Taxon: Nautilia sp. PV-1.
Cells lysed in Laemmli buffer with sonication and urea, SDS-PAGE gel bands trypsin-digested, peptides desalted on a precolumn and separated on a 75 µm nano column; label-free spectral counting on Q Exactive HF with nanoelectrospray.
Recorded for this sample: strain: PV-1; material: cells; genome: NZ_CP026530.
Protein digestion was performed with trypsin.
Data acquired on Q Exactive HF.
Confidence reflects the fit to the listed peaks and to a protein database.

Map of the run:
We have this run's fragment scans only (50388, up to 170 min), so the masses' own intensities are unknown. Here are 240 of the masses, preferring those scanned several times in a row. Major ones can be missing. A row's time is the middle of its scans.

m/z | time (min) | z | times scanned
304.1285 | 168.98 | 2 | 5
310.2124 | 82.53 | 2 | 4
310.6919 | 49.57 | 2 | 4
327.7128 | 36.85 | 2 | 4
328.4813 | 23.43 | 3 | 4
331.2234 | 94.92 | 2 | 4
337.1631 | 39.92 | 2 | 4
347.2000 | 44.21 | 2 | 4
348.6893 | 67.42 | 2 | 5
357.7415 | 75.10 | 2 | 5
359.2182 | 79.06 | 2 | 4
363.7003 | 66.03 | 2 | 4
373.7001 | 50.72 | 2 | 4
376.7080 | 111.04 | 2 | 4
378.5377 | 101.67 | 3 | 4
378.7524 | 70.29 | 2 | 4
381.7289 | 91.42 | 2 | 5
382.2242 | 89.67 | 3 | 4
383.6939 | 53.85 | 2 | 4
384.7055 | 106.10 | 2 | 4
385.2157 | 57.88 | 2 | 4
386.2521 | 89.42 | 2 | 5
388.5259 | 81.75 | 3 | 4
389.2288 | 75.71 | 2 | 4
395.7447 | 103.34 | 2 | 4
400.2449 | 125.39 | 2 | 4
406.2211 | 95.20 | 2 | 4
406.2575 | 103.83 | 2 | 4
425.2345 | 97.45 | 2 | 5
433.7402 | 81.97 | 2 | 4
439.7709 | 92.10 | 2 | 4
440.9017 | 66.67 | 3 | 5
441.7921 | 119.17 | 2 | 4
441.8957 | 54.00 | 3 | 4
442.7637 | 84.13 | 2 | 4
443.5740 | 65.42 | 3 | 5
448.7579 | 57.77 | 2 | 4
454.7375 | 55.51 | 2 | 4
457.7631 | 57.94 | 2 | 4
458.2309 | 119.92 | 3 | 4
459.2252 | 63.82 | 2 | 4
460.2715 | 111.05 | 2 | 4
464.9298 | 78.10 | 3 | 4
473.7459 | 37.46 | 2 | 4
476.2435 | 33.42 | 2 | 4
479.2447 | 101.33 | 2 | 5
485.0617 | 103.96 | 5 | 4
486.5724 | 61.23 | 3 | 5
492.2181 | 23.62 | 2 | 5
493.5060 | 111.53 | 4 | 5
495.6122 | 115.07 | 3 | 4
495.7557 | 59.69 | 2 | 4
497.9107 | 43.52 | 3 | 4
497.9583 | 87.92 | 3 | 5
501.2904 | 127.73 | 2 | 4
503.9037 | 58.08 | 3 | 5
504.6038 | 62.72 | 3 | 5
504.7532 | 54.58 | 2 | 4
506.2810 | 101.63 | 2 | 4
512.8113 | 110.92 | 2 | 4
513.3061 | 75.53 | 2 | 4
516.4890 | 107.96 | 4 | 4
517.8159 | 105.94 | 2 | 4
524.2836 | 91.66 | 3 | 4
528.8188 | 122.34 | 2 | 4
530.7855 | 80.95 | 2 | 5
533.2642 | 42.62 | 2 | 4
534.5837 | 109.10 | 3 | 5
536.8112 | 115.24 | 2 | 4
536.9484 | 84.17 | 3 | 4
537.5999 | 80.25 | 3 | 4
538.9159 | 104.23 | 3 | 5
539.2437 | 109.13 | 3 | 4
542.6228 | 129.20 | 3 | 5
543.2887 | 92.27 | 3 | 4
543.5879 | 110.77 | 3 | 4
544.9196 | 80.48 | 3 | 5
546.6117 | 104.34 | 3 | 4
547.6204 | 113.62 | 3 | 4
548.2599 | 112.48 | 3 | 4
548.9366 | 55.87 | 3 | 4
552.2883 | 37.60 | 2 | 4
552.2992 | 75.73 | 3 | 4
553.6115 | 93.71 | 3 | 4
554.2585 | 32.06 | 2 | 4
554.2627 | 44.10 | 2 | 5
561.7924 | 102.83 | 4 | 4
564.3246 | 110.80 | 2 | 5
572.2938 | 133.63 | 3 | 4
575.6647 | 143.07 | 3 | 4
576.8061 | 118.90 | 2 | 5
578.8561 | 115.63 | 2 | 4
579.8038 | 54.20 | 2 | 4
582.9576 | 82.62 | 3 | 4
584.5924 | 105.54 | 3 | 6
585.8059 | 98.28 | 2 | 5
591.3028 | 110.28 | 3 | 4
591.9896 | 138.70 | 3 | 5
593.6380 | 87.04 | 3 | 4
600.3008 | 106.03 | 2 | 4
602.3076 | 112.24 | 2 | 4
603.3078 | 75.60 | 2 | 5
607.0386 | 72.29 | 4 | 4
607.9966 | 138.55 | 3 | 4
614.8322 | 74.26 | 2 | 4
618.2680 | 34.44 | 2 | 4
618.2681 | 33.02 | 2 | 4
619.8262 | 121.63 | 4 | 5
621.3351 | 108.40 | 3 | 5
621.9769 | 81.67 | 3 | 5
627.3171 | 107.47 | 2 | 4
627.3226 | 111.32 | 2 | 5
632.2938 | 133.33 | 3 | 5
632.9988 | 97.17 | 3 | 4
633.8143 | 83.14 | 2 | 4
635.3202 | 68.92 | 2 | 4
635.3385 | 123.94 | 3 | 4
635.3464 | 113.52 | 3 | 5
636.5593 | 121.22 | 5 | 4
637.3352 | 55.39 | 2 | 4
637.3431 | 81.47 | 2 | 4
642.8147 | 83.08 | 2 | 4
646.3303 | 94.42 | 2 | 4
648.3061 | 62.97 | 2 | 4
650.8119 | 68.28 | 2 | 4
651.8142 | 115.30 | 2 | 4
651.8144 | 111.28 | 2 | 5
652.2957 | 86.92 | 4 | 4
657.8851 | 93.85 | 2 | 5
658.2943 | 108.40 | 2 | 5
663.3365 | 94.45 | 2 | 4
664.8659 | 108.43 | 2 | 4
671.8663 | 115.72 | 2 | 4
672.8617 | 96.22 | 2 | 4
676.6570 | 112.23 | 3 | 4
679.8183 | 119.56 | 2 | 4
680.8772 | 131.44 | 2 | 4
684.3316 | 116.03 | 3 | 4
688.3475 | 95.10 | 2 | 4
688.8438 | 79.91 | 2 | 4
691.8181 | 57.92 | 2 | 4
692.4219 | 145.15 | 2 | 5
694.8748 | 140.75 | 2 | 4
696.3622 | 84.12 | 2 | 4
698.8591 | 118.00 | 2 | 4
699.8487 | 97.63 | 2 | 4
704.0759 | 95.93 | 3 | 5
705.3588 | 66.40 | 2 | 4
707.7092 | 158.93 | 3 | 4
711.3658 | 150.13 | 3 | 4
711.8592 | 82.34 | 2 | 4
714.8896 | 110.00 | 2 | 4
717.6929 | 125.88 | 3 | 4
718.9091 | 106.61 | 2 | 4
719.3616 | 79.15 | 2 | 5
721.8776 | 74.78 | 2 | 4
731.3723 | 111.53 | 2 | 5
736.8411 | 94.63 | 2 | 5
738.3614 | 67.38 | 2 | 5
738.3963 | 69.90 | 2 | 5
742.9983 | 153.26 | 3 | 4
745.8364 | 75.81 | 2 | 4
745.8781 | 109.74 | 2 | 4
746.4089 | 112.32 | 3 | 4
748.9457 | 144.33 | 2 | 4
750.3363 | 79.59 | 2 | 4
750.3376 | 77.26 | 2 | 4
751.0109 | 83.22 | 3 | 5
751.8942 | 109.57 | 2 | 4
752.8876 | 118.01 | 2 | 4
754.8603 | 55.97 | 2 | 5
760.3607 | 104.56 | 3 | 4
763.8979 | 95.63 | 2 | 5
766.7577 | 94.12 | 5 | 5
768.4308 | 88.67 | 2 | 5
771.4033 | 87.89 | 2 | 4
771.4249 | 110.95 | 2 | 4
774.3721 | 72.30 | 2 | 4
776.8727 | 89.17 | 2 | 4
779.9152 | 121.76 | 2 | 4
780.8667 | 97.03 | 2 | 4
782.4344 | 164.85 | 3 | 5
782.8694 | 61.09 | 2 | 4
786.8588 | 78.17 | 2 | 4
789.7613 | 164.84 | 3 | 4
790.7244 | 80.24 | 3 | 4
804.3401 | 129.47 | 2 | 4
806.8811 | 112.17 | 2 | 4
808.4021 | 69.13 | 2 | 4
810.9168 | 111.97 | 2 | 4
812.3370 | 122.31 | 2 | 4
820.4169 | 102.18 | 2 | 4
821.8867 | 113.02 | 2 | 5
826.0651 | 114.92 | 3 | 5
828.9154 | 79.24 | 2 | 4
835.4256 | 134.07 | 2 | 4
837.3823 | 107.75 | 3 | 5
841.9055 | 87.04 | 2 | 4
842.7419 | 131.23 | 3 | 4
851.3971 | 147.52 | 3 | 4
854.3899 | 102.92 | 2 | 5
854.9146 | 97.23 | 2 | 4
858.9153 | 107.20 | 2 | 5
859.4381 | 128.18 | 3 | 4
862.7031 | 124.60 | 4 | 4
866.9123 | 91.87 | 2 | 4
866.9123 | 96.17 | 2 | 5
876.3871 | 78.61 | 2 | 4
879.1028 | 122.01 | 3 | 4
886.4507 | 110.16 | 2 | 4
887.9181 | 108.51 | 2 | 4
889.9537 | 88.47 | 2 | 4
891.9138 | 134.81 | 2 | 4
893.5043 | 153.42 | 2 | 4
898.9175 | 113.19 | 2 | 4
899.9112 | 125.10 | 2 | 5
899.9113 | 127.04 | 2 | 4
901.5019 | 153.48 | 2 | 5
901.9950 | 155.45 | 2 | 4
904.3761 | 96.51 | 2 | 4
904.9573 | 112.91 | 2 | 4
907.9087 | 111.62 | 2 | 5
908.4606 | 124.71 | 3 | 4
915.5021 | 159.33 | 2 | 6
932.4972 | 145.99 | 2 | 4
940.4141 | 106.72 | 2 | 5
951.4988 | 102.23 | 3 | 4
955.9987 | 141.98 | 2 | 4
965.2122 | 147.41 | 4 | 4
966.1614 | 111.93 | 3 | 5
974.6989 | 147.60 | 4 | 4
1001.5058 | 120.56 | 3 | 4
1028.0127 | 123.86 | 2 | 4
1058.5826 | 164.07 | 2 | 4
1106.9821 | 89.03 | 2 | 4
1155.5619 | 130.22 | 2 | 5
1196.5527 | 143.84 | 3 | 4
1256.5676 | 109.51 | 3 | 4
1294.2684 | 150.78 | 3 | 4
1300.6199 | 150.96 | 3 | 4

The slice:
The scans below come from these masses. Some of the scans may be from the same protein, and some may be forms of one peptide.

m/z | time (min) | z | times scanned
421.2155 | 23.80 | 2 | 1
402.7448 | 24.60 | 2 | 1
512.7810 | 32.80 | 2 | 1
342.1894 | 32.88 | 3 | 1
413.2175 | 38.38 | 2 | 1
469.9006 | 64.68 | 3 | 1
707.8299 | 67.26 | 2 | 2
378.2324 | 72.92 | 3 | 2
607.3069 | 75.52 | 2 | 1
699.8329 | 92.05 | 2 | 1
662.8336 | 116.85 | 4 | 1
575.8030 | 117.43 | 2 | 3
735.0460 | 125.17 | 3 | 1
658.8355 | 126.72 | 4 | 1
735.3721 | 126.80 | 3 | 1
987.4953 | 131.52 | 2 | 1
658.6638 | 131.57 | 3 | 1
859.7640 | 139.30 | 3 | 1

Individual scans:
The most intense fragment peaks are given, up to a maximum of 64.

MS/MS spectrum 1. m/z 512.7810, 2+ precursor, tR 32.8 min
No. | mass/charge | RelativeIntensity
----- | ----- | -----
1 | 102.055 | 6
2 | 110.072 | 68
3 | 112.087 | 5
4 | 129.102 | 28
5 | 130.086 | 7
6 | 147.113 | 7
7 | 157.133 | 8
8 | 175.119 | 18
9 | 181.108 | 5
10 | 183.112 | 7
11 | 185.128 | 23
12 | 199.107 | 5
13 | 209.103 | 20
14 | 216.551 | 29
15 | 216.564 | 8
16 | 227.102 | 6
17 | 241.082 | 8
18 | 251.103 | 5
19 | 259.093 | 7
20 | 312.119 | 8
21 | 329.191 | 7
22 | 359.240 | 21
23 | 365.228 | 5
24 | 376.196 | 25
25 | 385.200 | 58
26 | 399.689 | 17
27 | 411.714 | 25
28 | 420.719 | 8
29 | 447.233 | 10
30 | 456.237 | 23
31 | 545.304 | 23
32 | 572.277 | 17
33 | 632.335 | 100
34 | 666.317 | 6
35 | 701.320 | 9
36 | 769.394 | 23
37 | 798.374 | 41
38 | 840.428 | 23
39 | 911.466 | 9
Ranking: {"IAAHSADIAR": 0.99}
Source protein: Phosphomethylpyrimidine synthase (thiC, B9L811, Nautilia profundicola)
Assignments:
m/z 175.119: y1
m/z 359.240: y3
m/z 545.304: y5
m/z 632.335: y6
m/z 769.394: y7
m/z 385.200: y7^2
m/z 840.428: y8
m/z 420.719: y8^2
m/z 911.466: y9
m/z 456.237: y9^2
m/z 185.128: b2
m/z 666.317: b7
m/z 376.196: y7-18^2
m/z 411.714: y8-18^2
m/z 447.233: y9-18^2
m/z 157.133: a2
m/z 181.108: internal AH-28
m/z 209.103: internal AH
m/z 110.072: immonium H
m/z 112.087: immonium R-17

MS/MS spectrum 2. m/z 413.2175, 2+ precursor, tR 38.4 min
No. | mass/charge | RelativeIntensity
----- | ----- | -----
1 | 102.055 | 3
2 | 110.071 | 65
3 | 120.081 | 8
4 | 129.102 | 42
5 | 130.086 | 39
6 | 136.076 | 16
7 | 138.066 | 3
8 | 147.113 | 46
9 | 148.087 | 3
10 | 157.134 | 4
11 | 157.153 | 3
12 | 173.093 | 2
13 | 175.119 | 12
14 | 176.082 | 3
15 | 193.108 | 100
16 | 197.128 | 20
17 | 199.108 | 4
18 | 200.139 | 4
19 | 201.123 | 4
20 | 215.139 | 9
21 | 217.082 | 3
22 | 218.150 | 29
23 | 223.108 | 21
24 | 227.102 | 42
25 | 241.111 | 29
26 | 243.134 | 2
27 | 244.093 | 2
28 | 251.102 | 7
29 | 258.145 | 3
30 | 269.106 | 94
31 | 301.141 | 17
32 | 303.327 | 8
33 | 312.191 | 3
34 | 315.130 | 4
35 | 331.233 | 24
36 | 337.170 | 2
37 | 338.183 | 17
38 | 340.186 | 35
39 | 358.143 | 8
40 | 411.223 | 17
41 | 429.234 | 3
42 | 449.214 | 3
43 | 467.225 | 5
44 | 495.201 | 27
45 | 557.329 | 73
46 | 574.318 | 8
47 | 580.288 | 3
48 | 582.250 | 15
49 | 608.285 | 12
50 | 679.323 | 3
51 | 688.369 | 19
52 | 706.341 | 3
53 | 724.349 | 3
Ranking: {"HMPEIAK": 0.99}
Source protein: Phosphomethylpyrimidine synthase (thiC, B9L811, Nautilia profundicola)
Assignments:
m/z 147.113: y1
m/z 218.150: y2
m/z 331.233: y3
m/z 557.329: y5
m/z 688.369: y6
m/z 269.106: b2
m/z 495.201: b4
m/z 608.285: b5
m/z 679.323: b6
m/z 129.102: y1-18
m/z 130.086: y1-17
m/z 200.139: y2-18
m/z 201.123: y2-17
m/z 241.111: a2
m/z 580.288: a5
m/z 199.108: internal PE-28
m/z 215.139: internal EI-28
m/z 227.102: internal PE
m/z 243.134: internal EI
m/z 340.186: internal PEI
m/z 358.143: internal MPE
m/z 411.223: internal PEIA
m/z 102.055: immonium E
m/z 110.071: immonium H

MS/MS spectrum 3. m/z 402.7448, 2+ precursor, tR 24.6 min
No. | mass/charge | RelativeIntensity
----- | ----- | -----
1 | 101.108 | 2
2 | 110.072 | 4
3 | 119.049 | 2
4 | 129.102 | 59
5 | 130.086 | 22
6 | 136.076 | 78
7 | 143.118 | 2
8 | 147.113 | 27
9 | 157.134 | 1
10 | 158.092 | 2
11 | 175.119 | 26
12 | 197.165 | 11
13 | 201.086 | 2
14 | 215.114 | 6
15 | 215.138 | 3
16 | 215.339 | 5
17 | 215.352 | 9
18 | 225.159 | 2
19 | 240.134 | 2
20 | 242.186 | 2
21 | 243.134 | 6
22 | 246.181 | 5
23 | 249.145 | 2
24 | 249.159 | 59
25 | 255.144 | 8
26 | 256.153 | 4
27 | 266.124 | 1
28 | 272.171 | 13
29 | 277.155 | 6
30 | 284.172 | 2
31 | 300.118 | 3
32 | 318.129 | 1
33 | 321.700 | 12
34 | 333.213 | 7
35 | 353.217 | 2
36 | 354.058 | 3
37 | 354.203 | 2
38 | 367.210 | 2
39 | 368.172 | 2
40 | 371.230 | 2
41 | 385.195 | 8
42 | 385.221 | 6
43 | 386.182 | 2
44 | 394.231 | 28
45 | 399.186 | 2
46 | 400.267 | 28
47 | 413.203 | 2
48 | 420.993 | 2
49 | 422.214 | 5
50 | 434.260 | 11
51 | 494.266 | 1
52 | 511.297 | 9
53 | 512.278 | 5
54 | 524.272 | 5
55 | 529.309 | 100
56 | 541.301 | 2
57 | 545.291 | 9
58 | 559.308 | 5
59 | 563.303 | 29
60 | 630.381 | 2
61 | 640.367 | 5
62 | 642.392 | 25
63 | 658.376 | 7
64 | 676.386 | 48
Ranking: {"KLETSVK": 0.99}
Source protein: Phosphomethylpyrimidine synthase (thiC, B9L811, Nautilia profundicola)
Assignments:
m/z 147.113: y1
m/z 246.181: y2
m/z 333.213: y3
m/z 434.260: y4
m/z 563.303: y5
m/z 676.386: y6
m/z 242.186: b2
m/z 371.230: b3
m/z 559.308: b5
m/z 658.376: b6
m/z 129.102: y1-18
m/z 130.086: y1-17
m/z 545.291: y5-18
m/z 225.159: b2-17
m/z 353.217: b3-18
m/z 354.203: b3-17
m/z 541.301: b5-18
m/z 640.367: b6-18
m/z 101.108: a1
m/z 630.381: a6
m/z 394.231: parent-17^2
m/z 300.118: internal ETS-18
m/z 318.129: internal ETS

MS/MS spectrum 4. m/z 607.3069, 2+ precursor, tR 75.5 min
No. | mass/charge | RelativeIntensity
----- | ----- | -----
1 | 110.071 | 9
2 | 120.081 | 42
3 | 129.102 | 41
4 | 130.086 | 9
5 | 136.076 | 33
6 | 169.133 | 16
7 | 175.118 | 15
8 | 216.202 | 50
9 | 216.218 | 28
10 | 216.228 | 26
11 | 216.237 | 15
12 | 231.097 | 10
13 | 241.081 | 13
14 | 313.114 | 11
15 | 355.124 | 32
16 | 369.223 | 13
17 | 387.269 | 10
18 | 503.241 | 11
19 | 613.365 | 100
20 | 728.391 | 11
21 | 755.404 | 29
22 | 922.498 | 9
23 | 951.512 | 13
Ranking: {"EENLDPELVR": 0.90}
Source protein: Phosphomethylpyrimidine synthase (thiC, B9L811, Nautilia profundicola)
Assignments:
m/z 175.118: y1
m/z 387.269: y3
m/z 613.365: y5
m/z 728.391: y6
m/z 241.081: b2-18
m/z 355.124: b3-18
m/z 231.097: a2

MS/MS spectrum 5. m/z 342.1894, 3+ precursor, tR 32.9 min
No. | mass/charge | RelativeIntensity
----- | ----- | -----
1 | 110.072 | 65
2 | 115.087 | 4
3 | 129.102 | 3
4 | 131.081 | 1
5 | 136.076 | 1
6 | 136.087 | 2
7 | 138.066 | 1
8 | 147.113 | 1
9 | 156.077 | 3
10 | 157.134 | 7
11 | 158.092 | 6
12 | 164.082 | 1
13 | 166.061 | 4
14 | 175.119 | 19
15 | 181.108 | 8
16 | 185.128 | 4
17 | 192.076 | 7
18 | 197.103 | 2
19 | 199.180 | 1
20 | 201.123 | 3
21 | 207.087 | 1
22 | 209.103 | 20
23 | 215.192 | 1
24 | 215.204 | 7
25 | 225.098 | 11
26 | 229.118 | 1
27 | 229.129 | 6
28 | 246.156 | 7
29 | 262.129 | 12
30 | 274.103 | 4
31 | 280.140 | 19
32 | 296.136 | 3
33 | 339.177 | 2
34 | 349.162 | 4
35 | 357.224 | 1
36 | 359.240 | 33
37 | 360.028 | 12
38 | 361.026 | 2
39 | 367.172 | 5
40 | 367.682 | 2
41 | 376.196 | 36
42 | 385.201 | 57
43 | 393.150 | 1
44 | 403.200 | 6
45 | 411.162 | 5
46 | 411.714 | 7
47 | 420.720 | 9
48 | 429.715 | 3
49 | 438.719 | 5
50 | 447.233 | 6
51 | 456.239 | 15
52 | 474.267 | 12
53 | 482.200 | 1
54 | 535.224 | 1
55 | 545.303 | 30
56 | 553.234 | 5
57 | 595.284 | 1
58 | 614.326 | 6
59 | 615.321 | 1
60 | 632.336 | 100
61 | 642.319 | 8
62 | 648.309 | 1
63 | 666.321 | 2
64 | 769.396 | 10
Same neutral mass as scan 1, at another charge and at about the same time. Shared peaks include scan 1's y1, y3, y5, y6, y7, y7^2, y8^2 and y9^2.
Ranking: {"IAAHSADIAR": 0.99}
Source protein: Phosphomethylpyrimidine synthase (thiC, B9L811, Nautilia profundicola)
Assignments:
m/z 175.119: y1
m/z 246.156: y2
m/z 359.240: y3
m/z 474.267: y4
m/z 545.303: y5
m/z 632.336: y6
m/z 769.396: y7
m/z 385.201: y7^2
m/z 420.720: y8^2
m/z 456.239: y9^2
m/z 185.128: b2
m/z 666.321: b7
m/z 158.092: y1-17
m/z 229.129: y2-17
m/z 614.326: y6-18
m/z 376.196: y7-18^2
m/z 411.714: y8-18^2
m/z 447.233: y9-18^2
m/z 648.309: b7-18
m/z 157.134: a2
m/z 181.108: internal AH-28
m/z 197.103: internal HS-28
m/z 201.123: internal DI-28
m/z 207.087: internal HS-18
m/z 209.103: internal AH
m/z 225.098: internal HS
m/z 229.118: internal DI
m/z 274.103: internal SAD
m/z 280.140: internal AAH
m/z 296.136: internal AHS
m/z 367.172: internal AAHS
m/z 411.162: internal HSAD
m/z 110.072: immonium H

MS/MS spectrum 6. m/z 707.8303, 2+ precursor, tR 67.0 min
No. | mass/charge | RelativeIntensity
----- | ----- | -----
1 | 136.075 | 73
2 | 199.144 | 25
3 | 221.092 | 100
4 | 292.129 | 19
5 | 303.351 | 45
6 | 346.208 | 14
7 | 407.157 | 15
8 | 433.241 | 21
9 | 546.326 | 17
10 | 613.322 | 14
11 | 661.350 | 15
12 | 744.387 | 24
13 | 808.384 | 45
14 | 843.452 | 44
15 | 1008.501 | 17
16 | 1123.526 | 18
Ranking: {"YGADTVM(+15.99)DLSAGAK": 0.99}
Source protein: Phosphomethylpyrimidine synthase (thiC, B9L811, Nautilia profundicola)
Assignments:
m/z 346.208: y4
m/z 433.241: y5
m/z 546.326: y6
m/z 661.350: y7
m/z 808.384: y8
m/z 1008.501: y10
m/z 1123.526: y11
m/z 221.092: b2
m/z 292.129: b3
m/z 407.157: b4
m/z 744.387: y8-64
m/z 843.452: y9-64
m/z 136.075: immonium Y

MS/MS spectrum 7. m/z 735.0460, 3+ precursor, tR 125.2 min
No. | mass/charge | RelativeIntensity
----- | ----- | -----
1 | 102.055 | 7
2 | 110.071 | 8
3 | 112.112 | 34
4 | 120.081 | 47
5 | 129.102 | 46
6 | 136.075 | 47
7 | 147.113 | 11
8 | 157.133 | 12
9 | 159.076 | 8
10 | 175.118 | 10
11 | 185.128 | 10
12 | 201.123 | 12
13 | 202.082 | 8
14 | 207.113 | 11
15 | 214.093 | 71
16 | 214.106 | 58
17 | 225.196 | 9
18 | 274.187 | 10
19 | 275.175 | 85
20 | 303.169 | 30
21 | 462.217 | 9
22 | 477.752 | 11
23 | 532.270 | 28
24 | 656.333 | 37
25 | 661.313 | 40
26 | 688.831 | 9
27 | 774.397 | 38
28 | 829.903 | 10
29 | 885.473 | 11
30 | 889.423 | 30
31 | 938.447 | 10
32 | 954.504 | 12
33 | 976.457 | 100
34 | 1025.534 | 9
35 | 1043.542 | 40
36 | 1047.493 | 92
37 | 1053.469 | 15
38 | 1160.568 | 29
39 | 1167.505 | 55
Ranking: {"TKVNSNIGASALASDIEEEVR": 0.99}
Source protein: Phosphomethylpyrimidine synthase (thiC, B9L811, Nautilia profundicola)
Assignments:
m/z 175.118: y1
m/z 274.187: y2
m/z 532.270: y4
m/z 661.313: y5
m/z 774.397: y6
m/z 889.423: y7
m/z 976.457: y8
m/z 1047.493: y9
m/z 1160.568: y10
m/z 885.473: b9
m/z 1043.542: b11
m/z 954.504: b10-18
m/z 477.752: b10-18^2
m/z 1025.534: b11-18
m/z 157.133: internal AL-28
m/z 159.076: internal AS
m/z 185.128: internal AL
m/z 202.082: internal NS
m/z 102.055: immonium E

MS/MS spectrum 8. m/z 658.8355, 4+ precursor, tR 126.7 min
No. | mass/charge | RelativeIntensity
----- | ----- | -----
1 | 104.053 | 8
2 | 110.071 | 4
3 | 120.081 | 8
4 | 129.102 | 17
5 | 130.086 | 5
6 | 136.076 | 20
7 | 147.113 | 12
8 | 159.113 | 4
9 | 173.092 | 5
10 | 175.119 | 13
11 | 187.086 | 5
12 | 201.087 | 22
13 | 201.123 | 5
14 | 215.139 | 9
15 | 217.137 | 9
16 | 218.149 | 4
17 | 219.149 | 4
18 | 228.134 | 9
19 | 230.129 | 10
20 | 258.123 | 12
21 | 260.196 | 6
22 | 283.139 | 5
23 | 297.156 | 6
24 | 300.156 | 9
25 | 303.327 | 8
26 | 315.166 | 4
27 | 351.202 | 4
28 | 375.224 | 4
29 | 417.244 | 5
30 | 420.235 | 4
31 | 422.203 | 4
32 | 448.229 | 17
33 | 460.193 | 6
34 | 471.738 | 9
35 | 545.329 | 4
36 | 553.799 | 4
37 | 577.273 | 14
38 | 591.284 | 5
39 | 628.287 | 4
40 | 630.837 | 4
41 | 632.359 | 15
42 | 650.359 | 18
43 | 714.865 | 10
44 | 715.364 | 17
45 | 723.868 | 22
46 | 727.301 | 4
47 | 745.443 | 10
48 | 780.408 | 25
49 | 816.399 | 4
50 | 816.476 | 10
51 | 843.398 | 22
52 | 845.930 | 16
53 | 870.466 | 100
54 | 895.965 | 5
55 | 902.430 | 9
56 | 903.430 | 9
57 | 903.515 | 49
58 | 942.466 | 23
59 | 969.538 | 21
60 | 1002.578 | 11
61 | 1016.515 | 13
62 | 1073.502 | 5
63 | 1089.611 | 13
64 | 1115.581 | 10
Ranking: {"AWDKDVQVMIEGPGHVPINEIER": 0.99}
Source protein: Phosphomethylpyrimidine synthase (thiC, B9L811, Nautilia profundicola)
Assignments:
m/z 175.119: y1
m/z 417.244: y3
m/z 870.466: y7
m/z 969.538: y8
m/z 553.799: y9^2
m/z 630.837: y11^2
m/z 723.868: y13^2
m/z 780.408: y14^2
m/z 845.930: y15^2
m/z 258.123: b2
m/z 843.398: b7
m/z 422.203: b7^2
m/z 942.466: b8
m/z 471.738: b8^2
m/z 1073.502: b9
m/z 714.865: y13-18^2
m/z 230.129: a2
m/z 228.134: internal VQ
m/z 300.156: internal IEG
m/z 104.053: immonium M
m/z 110.071: immonium H
m/z 715.364: y13-18^2 13C

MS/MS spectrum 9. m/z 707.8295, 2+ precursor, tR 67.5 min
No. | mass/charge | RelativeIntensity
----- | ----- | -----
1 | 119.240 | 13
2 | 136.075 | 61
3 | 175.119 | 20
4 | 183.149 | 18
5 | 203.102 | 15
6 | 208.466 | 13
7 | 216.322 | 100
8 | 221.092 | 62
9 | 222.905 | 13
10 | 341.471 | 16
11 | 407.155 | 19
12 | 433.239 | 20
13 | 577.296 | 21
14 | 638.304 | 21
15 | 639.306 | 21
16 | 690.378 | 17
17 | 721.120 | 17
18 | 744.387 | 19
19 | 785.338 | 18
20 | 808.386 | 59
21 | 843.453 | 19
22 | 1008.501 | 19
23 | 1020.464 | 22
Same precursor as scan 6. Recurring here: that scan's b2, b4, y5, y8 and y10.
Ranking: {"YGADTVM(+15.99)DLSAGAK": 0.90}
Source protein: Phosphomethylpyrimidine synthase (thiC, B9L811, Nautilia profundicola)
Assignments:
m/z 433.239: y5
m/z 808.386: y8
m/z 1008.501: y10
m/z 221.092: b2
m/z 407.155: b4
m/z 744.387: y8-64
m/z 843.453: y9-64
m/z 136.075: immonium Y

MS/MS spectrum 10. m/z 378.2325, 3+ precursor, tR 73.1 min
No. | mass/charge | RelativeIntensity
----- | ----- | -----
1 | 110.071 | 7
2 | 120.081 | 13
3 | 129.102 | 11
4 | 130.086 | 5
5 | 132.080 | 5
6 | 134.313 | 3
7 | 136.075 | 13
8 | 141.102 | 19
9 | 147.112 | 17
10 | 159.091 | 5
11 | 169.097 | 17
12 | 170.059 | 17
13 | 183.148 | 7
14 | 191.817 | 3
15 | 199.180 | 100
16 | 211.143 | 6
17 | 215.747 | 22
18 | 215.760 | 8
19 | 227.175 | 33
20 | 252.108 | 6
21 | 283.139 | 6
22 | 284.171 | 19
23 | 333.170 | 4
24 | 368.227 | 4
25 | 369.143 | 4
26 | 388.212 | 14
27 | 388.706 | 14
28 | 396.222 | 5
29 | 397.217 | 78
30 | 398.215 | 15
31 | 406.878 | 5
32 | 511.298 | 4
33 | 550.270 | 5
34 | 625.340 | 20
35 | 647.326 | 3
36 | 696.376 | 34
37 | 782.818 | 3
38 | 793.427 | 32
Ranking: {"LIIPANINHK": 0.99}
Source protein: Phosphomethylpyrimidine synthase (thiC, B9L811, Nautilia profundicola)
Assignments:
m/z 147.112: y1
m/z 284.171: y2
m/z 398.215: y3
m/z 511.298: y4
m/z 625.340: y5
m/z 696.376: y6
m/z 793.427: y7
m/z 397.217: y7^2
m/z 227.175: b2
m/z 129.102: y1-18
m/z 130.086: y1-17
m/z 388.706: y7-17^2
m/z 199.180: a2
m/z 141.102: internal PA-28
m/z 169.097: internal PA
m/z 183.148: internal IP-28
m/z 211.143: internal IP
m/z 252.108: internal NH
m/z 283.139: internal PAN
m/z 396.222: internal IPAN
m/z 647.326: internal PANINH
m/z 110.071: immonium H

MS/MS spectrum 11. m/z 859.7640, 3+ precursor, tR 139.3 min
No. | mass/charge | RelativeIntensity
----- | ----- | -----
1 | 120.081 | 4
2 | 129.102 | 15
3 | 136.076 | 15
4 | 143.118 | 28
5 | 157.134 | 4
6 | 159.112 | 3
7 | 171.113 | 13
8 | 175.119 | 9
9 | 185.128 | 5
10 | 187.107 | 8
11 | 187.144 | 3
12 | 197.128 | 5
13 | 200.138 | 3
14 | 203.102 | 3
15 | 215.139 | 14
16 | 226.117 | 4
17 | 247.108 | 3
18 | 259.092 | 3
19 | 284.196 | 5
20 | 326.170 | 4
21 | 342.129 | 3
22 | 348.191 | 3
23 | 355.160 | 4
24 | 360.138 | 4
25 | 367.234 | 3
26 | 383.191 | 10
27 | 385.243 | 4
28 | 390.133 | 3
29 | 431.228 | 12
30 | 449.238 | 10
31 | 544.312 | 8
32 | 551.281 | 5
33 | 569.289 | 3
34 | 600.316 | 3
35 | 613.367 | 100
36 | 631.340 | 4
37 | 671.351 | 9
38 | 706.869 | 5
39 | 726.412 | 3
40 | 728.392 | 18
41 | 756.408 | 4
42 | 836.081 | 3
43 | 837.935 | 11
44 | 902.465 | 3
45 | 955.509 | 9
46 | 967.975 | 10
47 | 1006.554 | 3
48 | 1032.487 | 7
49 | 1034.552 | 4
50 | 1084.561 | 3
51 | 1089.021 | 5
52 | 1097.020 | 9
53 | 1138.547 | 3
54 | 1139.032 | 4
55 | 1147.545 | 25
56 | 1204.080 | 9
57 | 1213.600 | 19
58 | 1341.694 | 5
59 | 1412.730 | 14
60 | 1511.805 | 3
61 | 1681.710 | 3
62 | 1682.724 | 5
Relative to scan 4, this peptide measures about 1363.67 Da heavier. The peaks in common include scan 4's y1, y5 and y6.
Ranking: {"GIITEEMEYVAKEENLDPELVR": 0.99}
Source protein: Phosphomethylpyrimidine synthase (thiC, B9L811, Nautilia profundicola)
Assignments:
m/z 175.119: y1
m/z 613.367: y5
m/z 728.392: y6
m/z 955.509: y8
m/z 1084.561: y9
m/z 1213.600: y10
m/z 1341.694: y11
m/z 671.351: y11^2
m/z 1412.730: y12
m/z 706.869: y12^2
m/z 1511.805: y13
m/z 756.408: y13^2
m/z 837.935: y14^2
m/z 902.465: y15^2
m/z 967.975: y16^2
m/z 1032.487: y17^2
m/z 1097.020: y18^2
m/z 1147.545: y19^2
m/z 1204.080: y20^2
m/z 171.113: b2
m/z 284.196: b3
m/z 385.243: b4
m/z 1138.547: y19-18^2
m/z 1139.032: y19-17^2
m/z 367.234: b4-18
m/z 143.118: a2
m/z 187.144: internal IT-28
m/z 197.128: internal IT-18
m/z 200.138: internal AK
m/z 215.139: internal IT
m/z 259.092: internal EE
m/z 326.170: internal LDP
m/z 342.129: internal DPE
m/z 360.138: internal TEE
m/z 390.133: internal EEM
m/z 136.076: immonium Y

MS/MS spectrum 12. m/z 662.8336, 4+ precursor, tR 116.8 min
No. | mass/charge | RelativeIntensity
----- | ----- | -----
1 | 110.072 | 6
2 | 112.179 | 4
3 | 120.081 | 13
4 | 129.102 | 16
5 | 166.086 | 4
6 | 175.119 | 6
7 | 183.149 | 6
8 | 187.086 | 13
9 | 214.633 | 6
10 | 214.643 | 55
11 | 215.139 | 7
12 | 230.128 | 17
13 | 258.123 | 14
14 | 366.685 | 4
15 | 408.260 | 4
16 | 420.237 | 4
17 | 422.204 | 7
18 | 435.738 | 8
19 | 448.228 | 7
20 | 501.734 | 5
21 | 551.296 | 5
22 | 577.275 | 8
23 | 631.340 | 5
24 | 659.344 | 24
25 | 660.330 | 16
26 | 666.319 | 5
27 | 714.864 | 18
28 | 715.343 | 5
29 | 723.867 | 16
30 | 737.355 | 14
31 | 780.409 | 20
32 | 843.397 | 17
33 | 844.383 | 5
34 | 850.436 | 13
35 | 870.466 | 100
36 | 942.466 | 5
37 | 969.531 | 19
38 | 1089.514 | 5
Against scan 8, the neutral mass is about 15.99 Da heavier. Recurring here: that scan's b7, b7^2, b8, y1, y7, y8, y13^2 and y14^2. Moved by the same mass: that scan's b9 to 1089.514.
Ranking: {"AWDKDVQVM(+15.99)IEGPGHVPINEIER": 0.99}
Source protein: Phosphomethylpyrimidine synthase (thiC, B9L811, Nautilia profundicola)
Assignments:
m/z 175.119: y1
m/z 660.330: y5
m/z 870.466: y7
m/z 435.738: y7^2
m/z 969.531: y8
m/z 659.344: y12^2
m/z 723.867: y13^2
m/z 780.409: y14^2
m/z 258.123: b2
m/z 715.343: b6
m/z 843.397: b7
m/z 422.204: b7^2
m/z 942.466: b8
m/z 1089.514: b9
m/z 666.319: b11^2
m/z 714.864: y13-18^2
m/z 230.128: a2
m/z 110.072: immonium H

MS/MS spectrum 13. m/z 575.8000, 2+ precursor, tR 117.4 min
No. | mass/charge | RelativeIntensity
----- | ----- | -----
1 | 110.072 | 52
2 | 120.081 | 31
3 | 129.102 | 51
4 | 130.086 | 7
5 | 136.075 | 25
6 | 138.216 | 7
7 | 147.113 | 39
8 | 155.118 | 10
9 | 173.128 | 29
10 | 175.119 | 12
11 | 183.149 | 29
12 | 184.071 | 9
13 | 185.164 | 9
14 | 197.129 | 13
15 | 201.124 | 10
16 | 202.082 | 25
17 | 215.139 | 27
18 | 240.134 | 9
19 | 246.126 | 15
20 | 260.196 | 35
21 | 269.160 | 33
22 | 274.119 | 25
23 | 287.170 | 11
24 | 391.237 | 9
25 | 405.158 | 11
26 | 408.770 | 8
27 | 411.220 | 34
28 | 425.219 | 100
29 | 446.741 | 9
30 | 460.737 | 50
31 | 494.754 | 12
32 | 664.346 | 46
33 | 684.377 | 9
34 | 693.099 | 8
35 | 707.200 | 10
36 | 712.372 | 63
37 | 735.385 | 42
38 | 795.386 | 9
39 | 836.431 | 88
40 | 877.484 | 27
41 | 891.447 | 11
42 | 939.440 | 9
Ranking: {"GGSLTASWMLK": 0.99}
Source protein: Phosphomethylpyrimidine synthase (thiC, B9L811, Nautilia profundicola)
Assignments:
m/z 147.113: y1
m/z 260.196: y2
m/z 391.237: y3
m/z 664.346: y5
m/z 735.385: y6
m/z 836.431: y7
m/z 202.082: b3
m/z 129.102: y1-18
m/z 130.086: y1-17
m/z 184.071: b3-18
m/z 405.158: internal SWM

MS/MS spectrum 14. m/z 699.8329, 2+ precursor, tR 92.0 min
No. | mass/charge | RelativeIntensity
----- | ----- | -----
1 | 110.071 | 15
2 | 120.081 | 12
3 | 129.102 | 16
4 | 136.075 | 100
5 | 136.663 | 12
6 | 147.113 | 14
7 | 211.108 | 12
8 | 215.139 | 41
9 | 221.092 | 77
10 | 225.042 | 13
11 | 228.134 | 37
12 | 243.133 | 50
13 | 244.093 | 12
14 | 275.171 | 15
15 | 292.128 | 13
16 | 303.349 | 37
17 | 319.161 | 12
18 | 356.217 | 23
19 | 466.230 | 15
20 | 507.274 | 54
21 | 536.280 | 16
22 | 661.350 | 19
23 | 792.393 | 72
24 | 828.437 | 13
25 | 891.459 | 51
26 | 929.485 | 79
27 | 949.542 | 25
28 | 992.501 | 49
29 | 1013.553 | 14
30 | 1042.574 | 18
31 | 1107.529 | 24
Relative to scan 9, this peptide measures about 15.99 Da lighter. Shared peaks include scan 9's b2. Moved by the same mass: scan 9's y8 to 792.393, y10 to 992.501.
Ranking: {"YGADTVMDLSAGAK": 0.99}
Source protein: Phosphomethylpyrimidine synthase (thiC, B9L811, Nautilia profundicola)
Assignments:
m/z 147.113: y1
m/z 275.171: y3
m/z 661.350: y7
m/z 792.393: y8
m/z 891.459: y9
m/z 992.501: y10
m/z 1107.529: y11
m/z 221.092: b2
m/z 292.128: b3
m/z 129.102: y1-18
m/z 244.093: internal GAD
m/z 136.075: immonium Y

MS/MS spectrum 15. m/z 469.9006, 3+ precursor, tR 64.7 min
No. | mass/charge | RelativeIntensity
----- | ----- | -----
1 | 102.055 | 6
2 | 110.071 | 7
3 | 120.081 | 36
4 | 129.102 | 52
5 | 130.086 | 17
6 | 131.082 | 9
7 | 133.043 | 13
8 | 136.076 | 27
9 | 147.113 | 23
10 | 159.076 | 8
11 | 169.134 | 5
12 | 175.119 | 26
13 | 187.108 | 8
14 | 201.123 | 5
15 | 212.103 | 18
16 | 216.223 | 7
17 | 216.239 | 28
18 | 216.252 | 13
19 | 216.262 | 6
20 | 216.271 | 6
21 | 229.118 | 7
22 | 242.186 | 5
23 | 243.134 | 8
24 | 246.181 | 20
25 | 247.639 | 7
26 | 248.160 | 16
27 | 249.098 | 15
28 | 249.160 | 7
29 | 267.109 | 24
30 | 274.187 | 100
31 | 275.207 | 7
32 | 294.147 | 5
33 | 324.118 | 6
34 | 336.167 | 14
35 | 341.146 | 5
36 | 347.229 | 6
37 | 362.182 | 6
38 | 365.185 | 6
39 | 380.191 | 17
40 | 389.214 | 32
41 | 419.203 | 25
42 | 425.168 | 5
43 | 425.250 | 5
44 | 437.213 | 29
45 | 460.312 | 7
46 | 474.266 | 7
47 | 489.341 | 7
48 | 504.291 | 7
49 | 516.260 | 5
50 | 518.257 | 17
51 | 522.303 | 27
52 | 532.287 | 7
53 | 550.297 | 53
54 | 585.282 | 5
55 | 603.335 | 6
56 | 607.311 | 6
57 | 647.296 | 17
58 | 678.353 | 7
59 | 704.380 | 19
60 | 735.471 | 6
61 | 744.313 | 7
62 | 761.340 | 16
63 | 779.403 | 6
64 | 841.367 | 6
Ranking: {"EHLGLPNEEDVR": 0.99}
Source protein: Phosphomethylpyrimidine synthase (thiC, B9L811, Nautilia profundicola)
Assignments:
m/z 175.119: y1
m/z 274.187: y2
m/z 389.214: y3
m/z 518.257: y4
m/z 647.296: y5
m/z 761.340: y6
m/z 267.109: b2
m/z 380.191: b3
m/z 437.213: b4
m/z 550.297: b5
m/z 744.313: y6-17
m/z 841.367: y7-17
m/z 249.098: b2-18
m/z 362.182: b3-18
m/z 419.203: b4-18
m/z 532.287: b5-18
m/z 102.055: a1
m/z 522.303: a5
m/z 212.103: internal PN
m/z 341.146: internal PNE
m/z 110.071: immonium H

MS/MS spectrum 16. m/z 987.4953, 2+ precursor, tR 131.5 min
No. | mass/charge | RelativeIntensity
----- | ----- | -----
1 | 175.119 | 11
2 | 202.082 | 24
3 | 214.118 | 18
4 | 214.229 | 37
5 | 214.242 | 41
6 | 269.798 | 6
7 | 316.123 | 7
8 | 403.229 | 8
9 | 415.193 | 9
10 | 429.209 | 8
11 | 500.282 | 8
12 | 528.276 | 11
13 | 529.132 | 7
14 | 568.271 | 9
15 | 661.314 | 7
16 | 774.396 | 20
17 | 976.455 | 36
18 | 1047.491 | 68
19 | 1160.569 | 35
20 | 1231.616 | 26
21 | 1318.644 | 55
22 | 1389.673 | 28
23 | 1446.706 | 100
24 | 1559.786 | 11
Compared with scan 7, this peptide measures about 229.14 Da lighter. The peaks in common include that scan's y1, y5, y6, y8, y9 and y10.
Ranking: {"VNSNIGASALASDIEEEVR": 0.99}
Source protein: Phosphomethylpyrimidine synthase (thiC, B9L811, Nautilia profundicola)
Assignments:
m/z 175.119: y1
m/z 403.229: y3
m/z 661.314: y5
m/z 774.396: y6
m/z 976.455: y8
m/z 1047.491: y9
m/z 1160.569: y10
m/z 1231.616: y11
m/z 1318.644: y12
m/z 1389.673: y13
m/z 1446.706: y14
m/z 1559.786: y15
m/z 214.118: b2
m/z 415.193: b4
m/z 528.276: b5
m/z 568.271: b6-17
m/z 500.282: a5
m/z 202.082: internal NS
m/z 316.123: internal NSN
m/z 429.209: internal NSNI

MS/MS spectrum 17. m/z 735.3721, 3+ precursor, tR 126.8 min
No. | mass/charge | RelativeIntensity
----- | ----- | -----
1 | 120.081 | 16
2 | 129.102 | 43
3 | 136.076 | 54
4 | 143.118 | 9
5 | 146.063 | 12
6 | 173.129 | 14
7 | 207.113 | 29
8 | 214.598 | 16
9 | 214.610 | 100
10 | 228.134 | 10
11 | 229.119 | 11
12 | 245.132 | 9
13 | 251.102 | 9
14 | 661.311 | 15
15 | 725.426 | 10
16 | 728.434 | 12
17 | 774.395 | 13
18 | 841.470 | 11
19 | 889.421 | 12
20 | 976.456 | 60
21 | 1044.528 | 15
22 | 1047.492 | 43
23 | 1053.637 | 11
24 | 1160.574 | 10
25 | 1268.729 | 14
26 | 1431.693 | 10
Ranking: {"TKVN(+0.98)SNIGASALASDIEEEVR": 0.45, "TKVNSN(+0.98)IGASALASDIEEEVR": 0.45}
Source protein: Phosphomethylpyrimidine synthase (thiC, B9L811, Nautilia profundicola)
Assignments (top candidate):
m/z 661.311: y5
m/z 774.395: y6
m/z 889.421: y7
m/z 976.456: y8
m/z 1047.492: y9
m/z 1160.574: y10
m/z 1044.528: b11

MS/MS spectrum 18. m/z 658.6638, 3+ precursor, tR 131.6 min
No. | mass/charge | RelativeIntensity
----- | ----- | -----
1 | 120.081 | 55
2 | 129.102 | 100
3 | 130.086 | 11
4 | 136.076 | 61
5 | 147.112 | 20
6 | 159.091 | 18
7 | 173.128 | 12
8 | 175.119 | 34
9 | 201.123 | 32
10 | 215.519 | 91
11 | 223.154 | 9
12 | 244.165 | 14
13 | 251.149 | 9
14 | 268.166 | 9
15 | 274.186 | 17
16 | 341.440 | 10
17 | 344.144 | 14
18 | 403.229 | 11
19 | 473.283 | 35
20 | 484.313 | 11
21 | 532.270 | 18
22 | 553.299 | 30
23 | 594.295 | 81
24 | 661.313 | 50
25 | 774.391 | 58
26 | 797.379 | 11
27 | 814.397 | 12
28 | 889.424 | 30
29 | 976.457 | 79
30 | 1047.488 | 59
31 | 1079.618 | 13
The same neutral mass as scan 16, in a different charge state and at about the same time. Shared peaks include scan 16's y1, y3, y5, y6, y8 and y9.
Ranking: {"VNSNIGASALASDIEEEVR": 0.99}
Source protein: Phosphomethylpyrimidine synthase (thiC, B9L811, Nautilia profundicola)
Assignments:
m/z 175.119: y1
m/z 274.186: y2
m/z 403.229: y3
m/z 532.270: y4
m/z 661.313: y5
m/z 774.391: y6
m/z 889.424: y7
m/z 976.457: y8
m/z 1047.488: y9
m/z 814.397: b9
m/z 797.379: b9-17

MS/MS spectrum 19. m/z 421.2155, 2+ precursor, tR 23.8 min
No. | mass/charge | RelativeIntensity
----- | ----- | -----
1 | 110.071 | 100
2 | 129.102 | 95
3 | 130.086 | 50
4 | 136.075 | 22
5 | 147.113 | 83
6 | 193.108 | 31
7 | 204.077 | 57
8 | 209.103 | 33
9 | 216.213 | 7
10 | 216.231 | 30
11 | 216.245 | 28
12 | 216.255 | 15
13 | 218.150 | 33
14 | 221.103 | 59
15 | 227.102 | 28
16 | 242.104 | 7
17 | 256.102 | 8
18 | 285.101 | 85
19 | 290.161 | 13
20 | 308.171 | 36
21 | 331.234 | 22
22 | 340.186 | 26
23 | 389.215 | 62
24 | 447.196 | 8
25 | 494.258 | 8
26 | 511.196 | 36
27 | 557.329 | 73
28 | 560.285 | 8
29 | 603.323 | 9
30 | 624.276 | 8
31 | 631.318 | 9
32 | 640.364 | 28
Relative to scan 2, this peptide measures about 16.00 Da heavier. The peaks in common include that scan's y1, y2, y3 and y5. Shifted by that mass: scan 2's b2 to 285.101, b4 to 511.196, b5 to 624.276.
Ranking: {"HM(+15.99)PEIAK": 0.99}
Source protein: Phosphomethylpyrimidine synthase (thiC, B9L811, Nautilia profundicola)
Assignments:
m/z 147.113: y1
m/z 218.150: y2
m/z 331.234: y3
m/z 557.329: y5
m/z 285.101: b2
m/z 511.196: b4
m/z 256.102: b4^2
m/z 624.276: b5
m/z 129.102: y1-18
m/z 130.086: y1-17
m/z 640.364: y6-64
m/z 221.103: b2-64
m/z 447.196: b4-64
m/z 560.285: b5-64
m/z 631.318: b6-64
m/z 389.215: parent-64^2
m/z 227.102: internal PE
m/z 340.186: internal PEI
m/z 110.071: immonium H

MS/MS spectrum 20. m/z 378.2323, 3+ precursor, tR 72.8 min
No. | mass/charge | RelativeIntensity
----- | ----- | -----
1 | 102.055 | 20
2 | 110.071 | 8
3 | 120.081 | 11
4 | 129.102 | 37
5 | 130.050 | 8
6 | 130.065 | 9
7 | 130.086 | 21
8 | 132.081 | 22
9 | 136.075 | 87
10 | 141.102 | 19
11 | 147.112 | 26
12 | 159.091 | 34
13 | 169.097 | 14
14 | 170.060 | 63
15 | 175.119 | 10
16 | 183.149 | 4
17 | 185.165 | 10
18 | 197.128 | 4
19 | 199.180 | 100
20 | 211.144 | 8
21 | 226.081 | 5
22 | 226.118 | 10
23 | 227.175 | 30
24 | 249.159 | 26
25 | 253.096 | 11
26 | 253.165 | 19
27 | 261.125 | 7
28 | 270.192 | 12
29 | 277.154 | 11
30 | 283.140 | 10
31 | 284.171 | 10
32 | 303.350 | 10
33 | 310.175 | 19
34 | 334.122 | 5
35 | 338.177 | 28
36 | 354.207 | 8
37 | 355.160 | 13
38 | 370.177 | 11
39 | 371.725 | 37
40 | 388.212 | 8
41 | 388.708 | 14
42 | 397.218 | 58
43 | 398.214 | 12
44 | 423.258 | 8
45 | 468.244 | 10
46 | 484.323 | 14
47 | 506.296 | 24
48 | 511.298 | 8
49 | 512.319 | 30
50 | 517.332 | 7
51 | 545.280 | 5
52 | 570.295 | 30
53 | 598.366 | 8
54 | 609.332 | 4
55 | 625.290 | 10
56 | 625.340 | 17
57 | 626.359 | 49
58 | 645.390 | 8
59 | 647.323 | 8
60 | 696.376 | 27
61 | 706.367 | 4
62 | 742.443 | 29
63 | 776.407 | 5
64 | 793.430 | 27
The same precursor as scan 10 and at about the same time. The peaks in common include scan 10's y1, y2, y3, y4, y5, y6, y7 and y7^2.
Ranking: {"LIIPANINHK": 0.99}
Source protein: Phosphomethylpyrimidine synthase (thiC, B9L811, Nautilia profundicola)
Assignments:
m/z 147.112: y1
m/z 284.171: y2
m/z 398.214: y3
m/z 511.298: y4
m/z 625.340: y5
m/z 696.376: y6
m/z 793.430: y7
m/z 397.218: y7^2
m/z 227.175: b2
m/z 129.102: y1-18
m/z 130.086: y1-17
m/z 776.407: y7-17
m/z 388.708: y7-17^2
m/z 199.180: a2
m/z 283.140: internal PAN
m/z 647.323: internal PANINH
m/z 110.071: immonium H

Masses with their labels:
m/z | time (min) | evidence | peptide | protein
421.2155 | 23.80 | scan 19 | HM(+15.99)PEIAK | thiC
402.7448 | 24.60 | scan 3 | KLETSVK | thiC
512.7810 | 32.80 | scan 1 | IAAHSADIAR | thiC
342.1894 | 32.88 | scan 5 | IAAHSADIAR | thiC
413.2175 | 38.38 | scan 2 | HMPEIAK | thiC
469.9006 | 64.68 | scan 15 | EHLGLPNEEDVR | thiC
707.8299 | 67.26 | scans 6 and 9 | YGADTVM(+15.99)DLSAGAK | thiC
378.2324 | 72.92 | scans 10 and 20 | LIIPANINHK | thiC
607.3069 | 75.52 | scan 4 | EENLDPELVR | thiC
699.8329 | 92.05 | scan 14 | YGADTVMDLSAGAK | thiC
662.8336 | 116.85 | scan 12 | AWDKDVQVM(+15.99)IEGPGHVPINEIER | thiC
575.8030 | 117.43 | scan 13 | GGSLTASWMLK | thiC
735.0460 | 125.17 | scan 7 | TKVNSNIGASALASDIEEEVR | thiC
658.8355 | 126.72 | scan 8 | AWDKDVQVMIEGPGHVPINEIER | thiC
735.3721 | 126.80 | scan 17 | TKVN(+0.98)SNIGASALASDIEEEVR (uncertain) | thiC
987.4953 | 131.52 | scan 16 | VNSNIGASALASDIEEEVR | thiC
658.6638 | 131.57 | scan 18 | VNSNIGASALASDIEEEVR | thiC
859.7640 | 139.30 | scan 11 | GIITEEMEYVAKEENLDPELVR | thiC

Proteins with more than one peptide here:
- Scans 1, 2, 3, 4, 5, 6, 7, 8, 9, 10, 11, 12, 13, 14, 15, 16, 17, 18, 19 and 20: 12 peptides of Phosphomethylpyrimidine synthase (thiC, B9L811, Nautilia profundicola). These scans cover residues 24-45, 53-62, 75-116, 181-187, 196-206, 264-286, 341-352 and 360-369 of its 461 residues.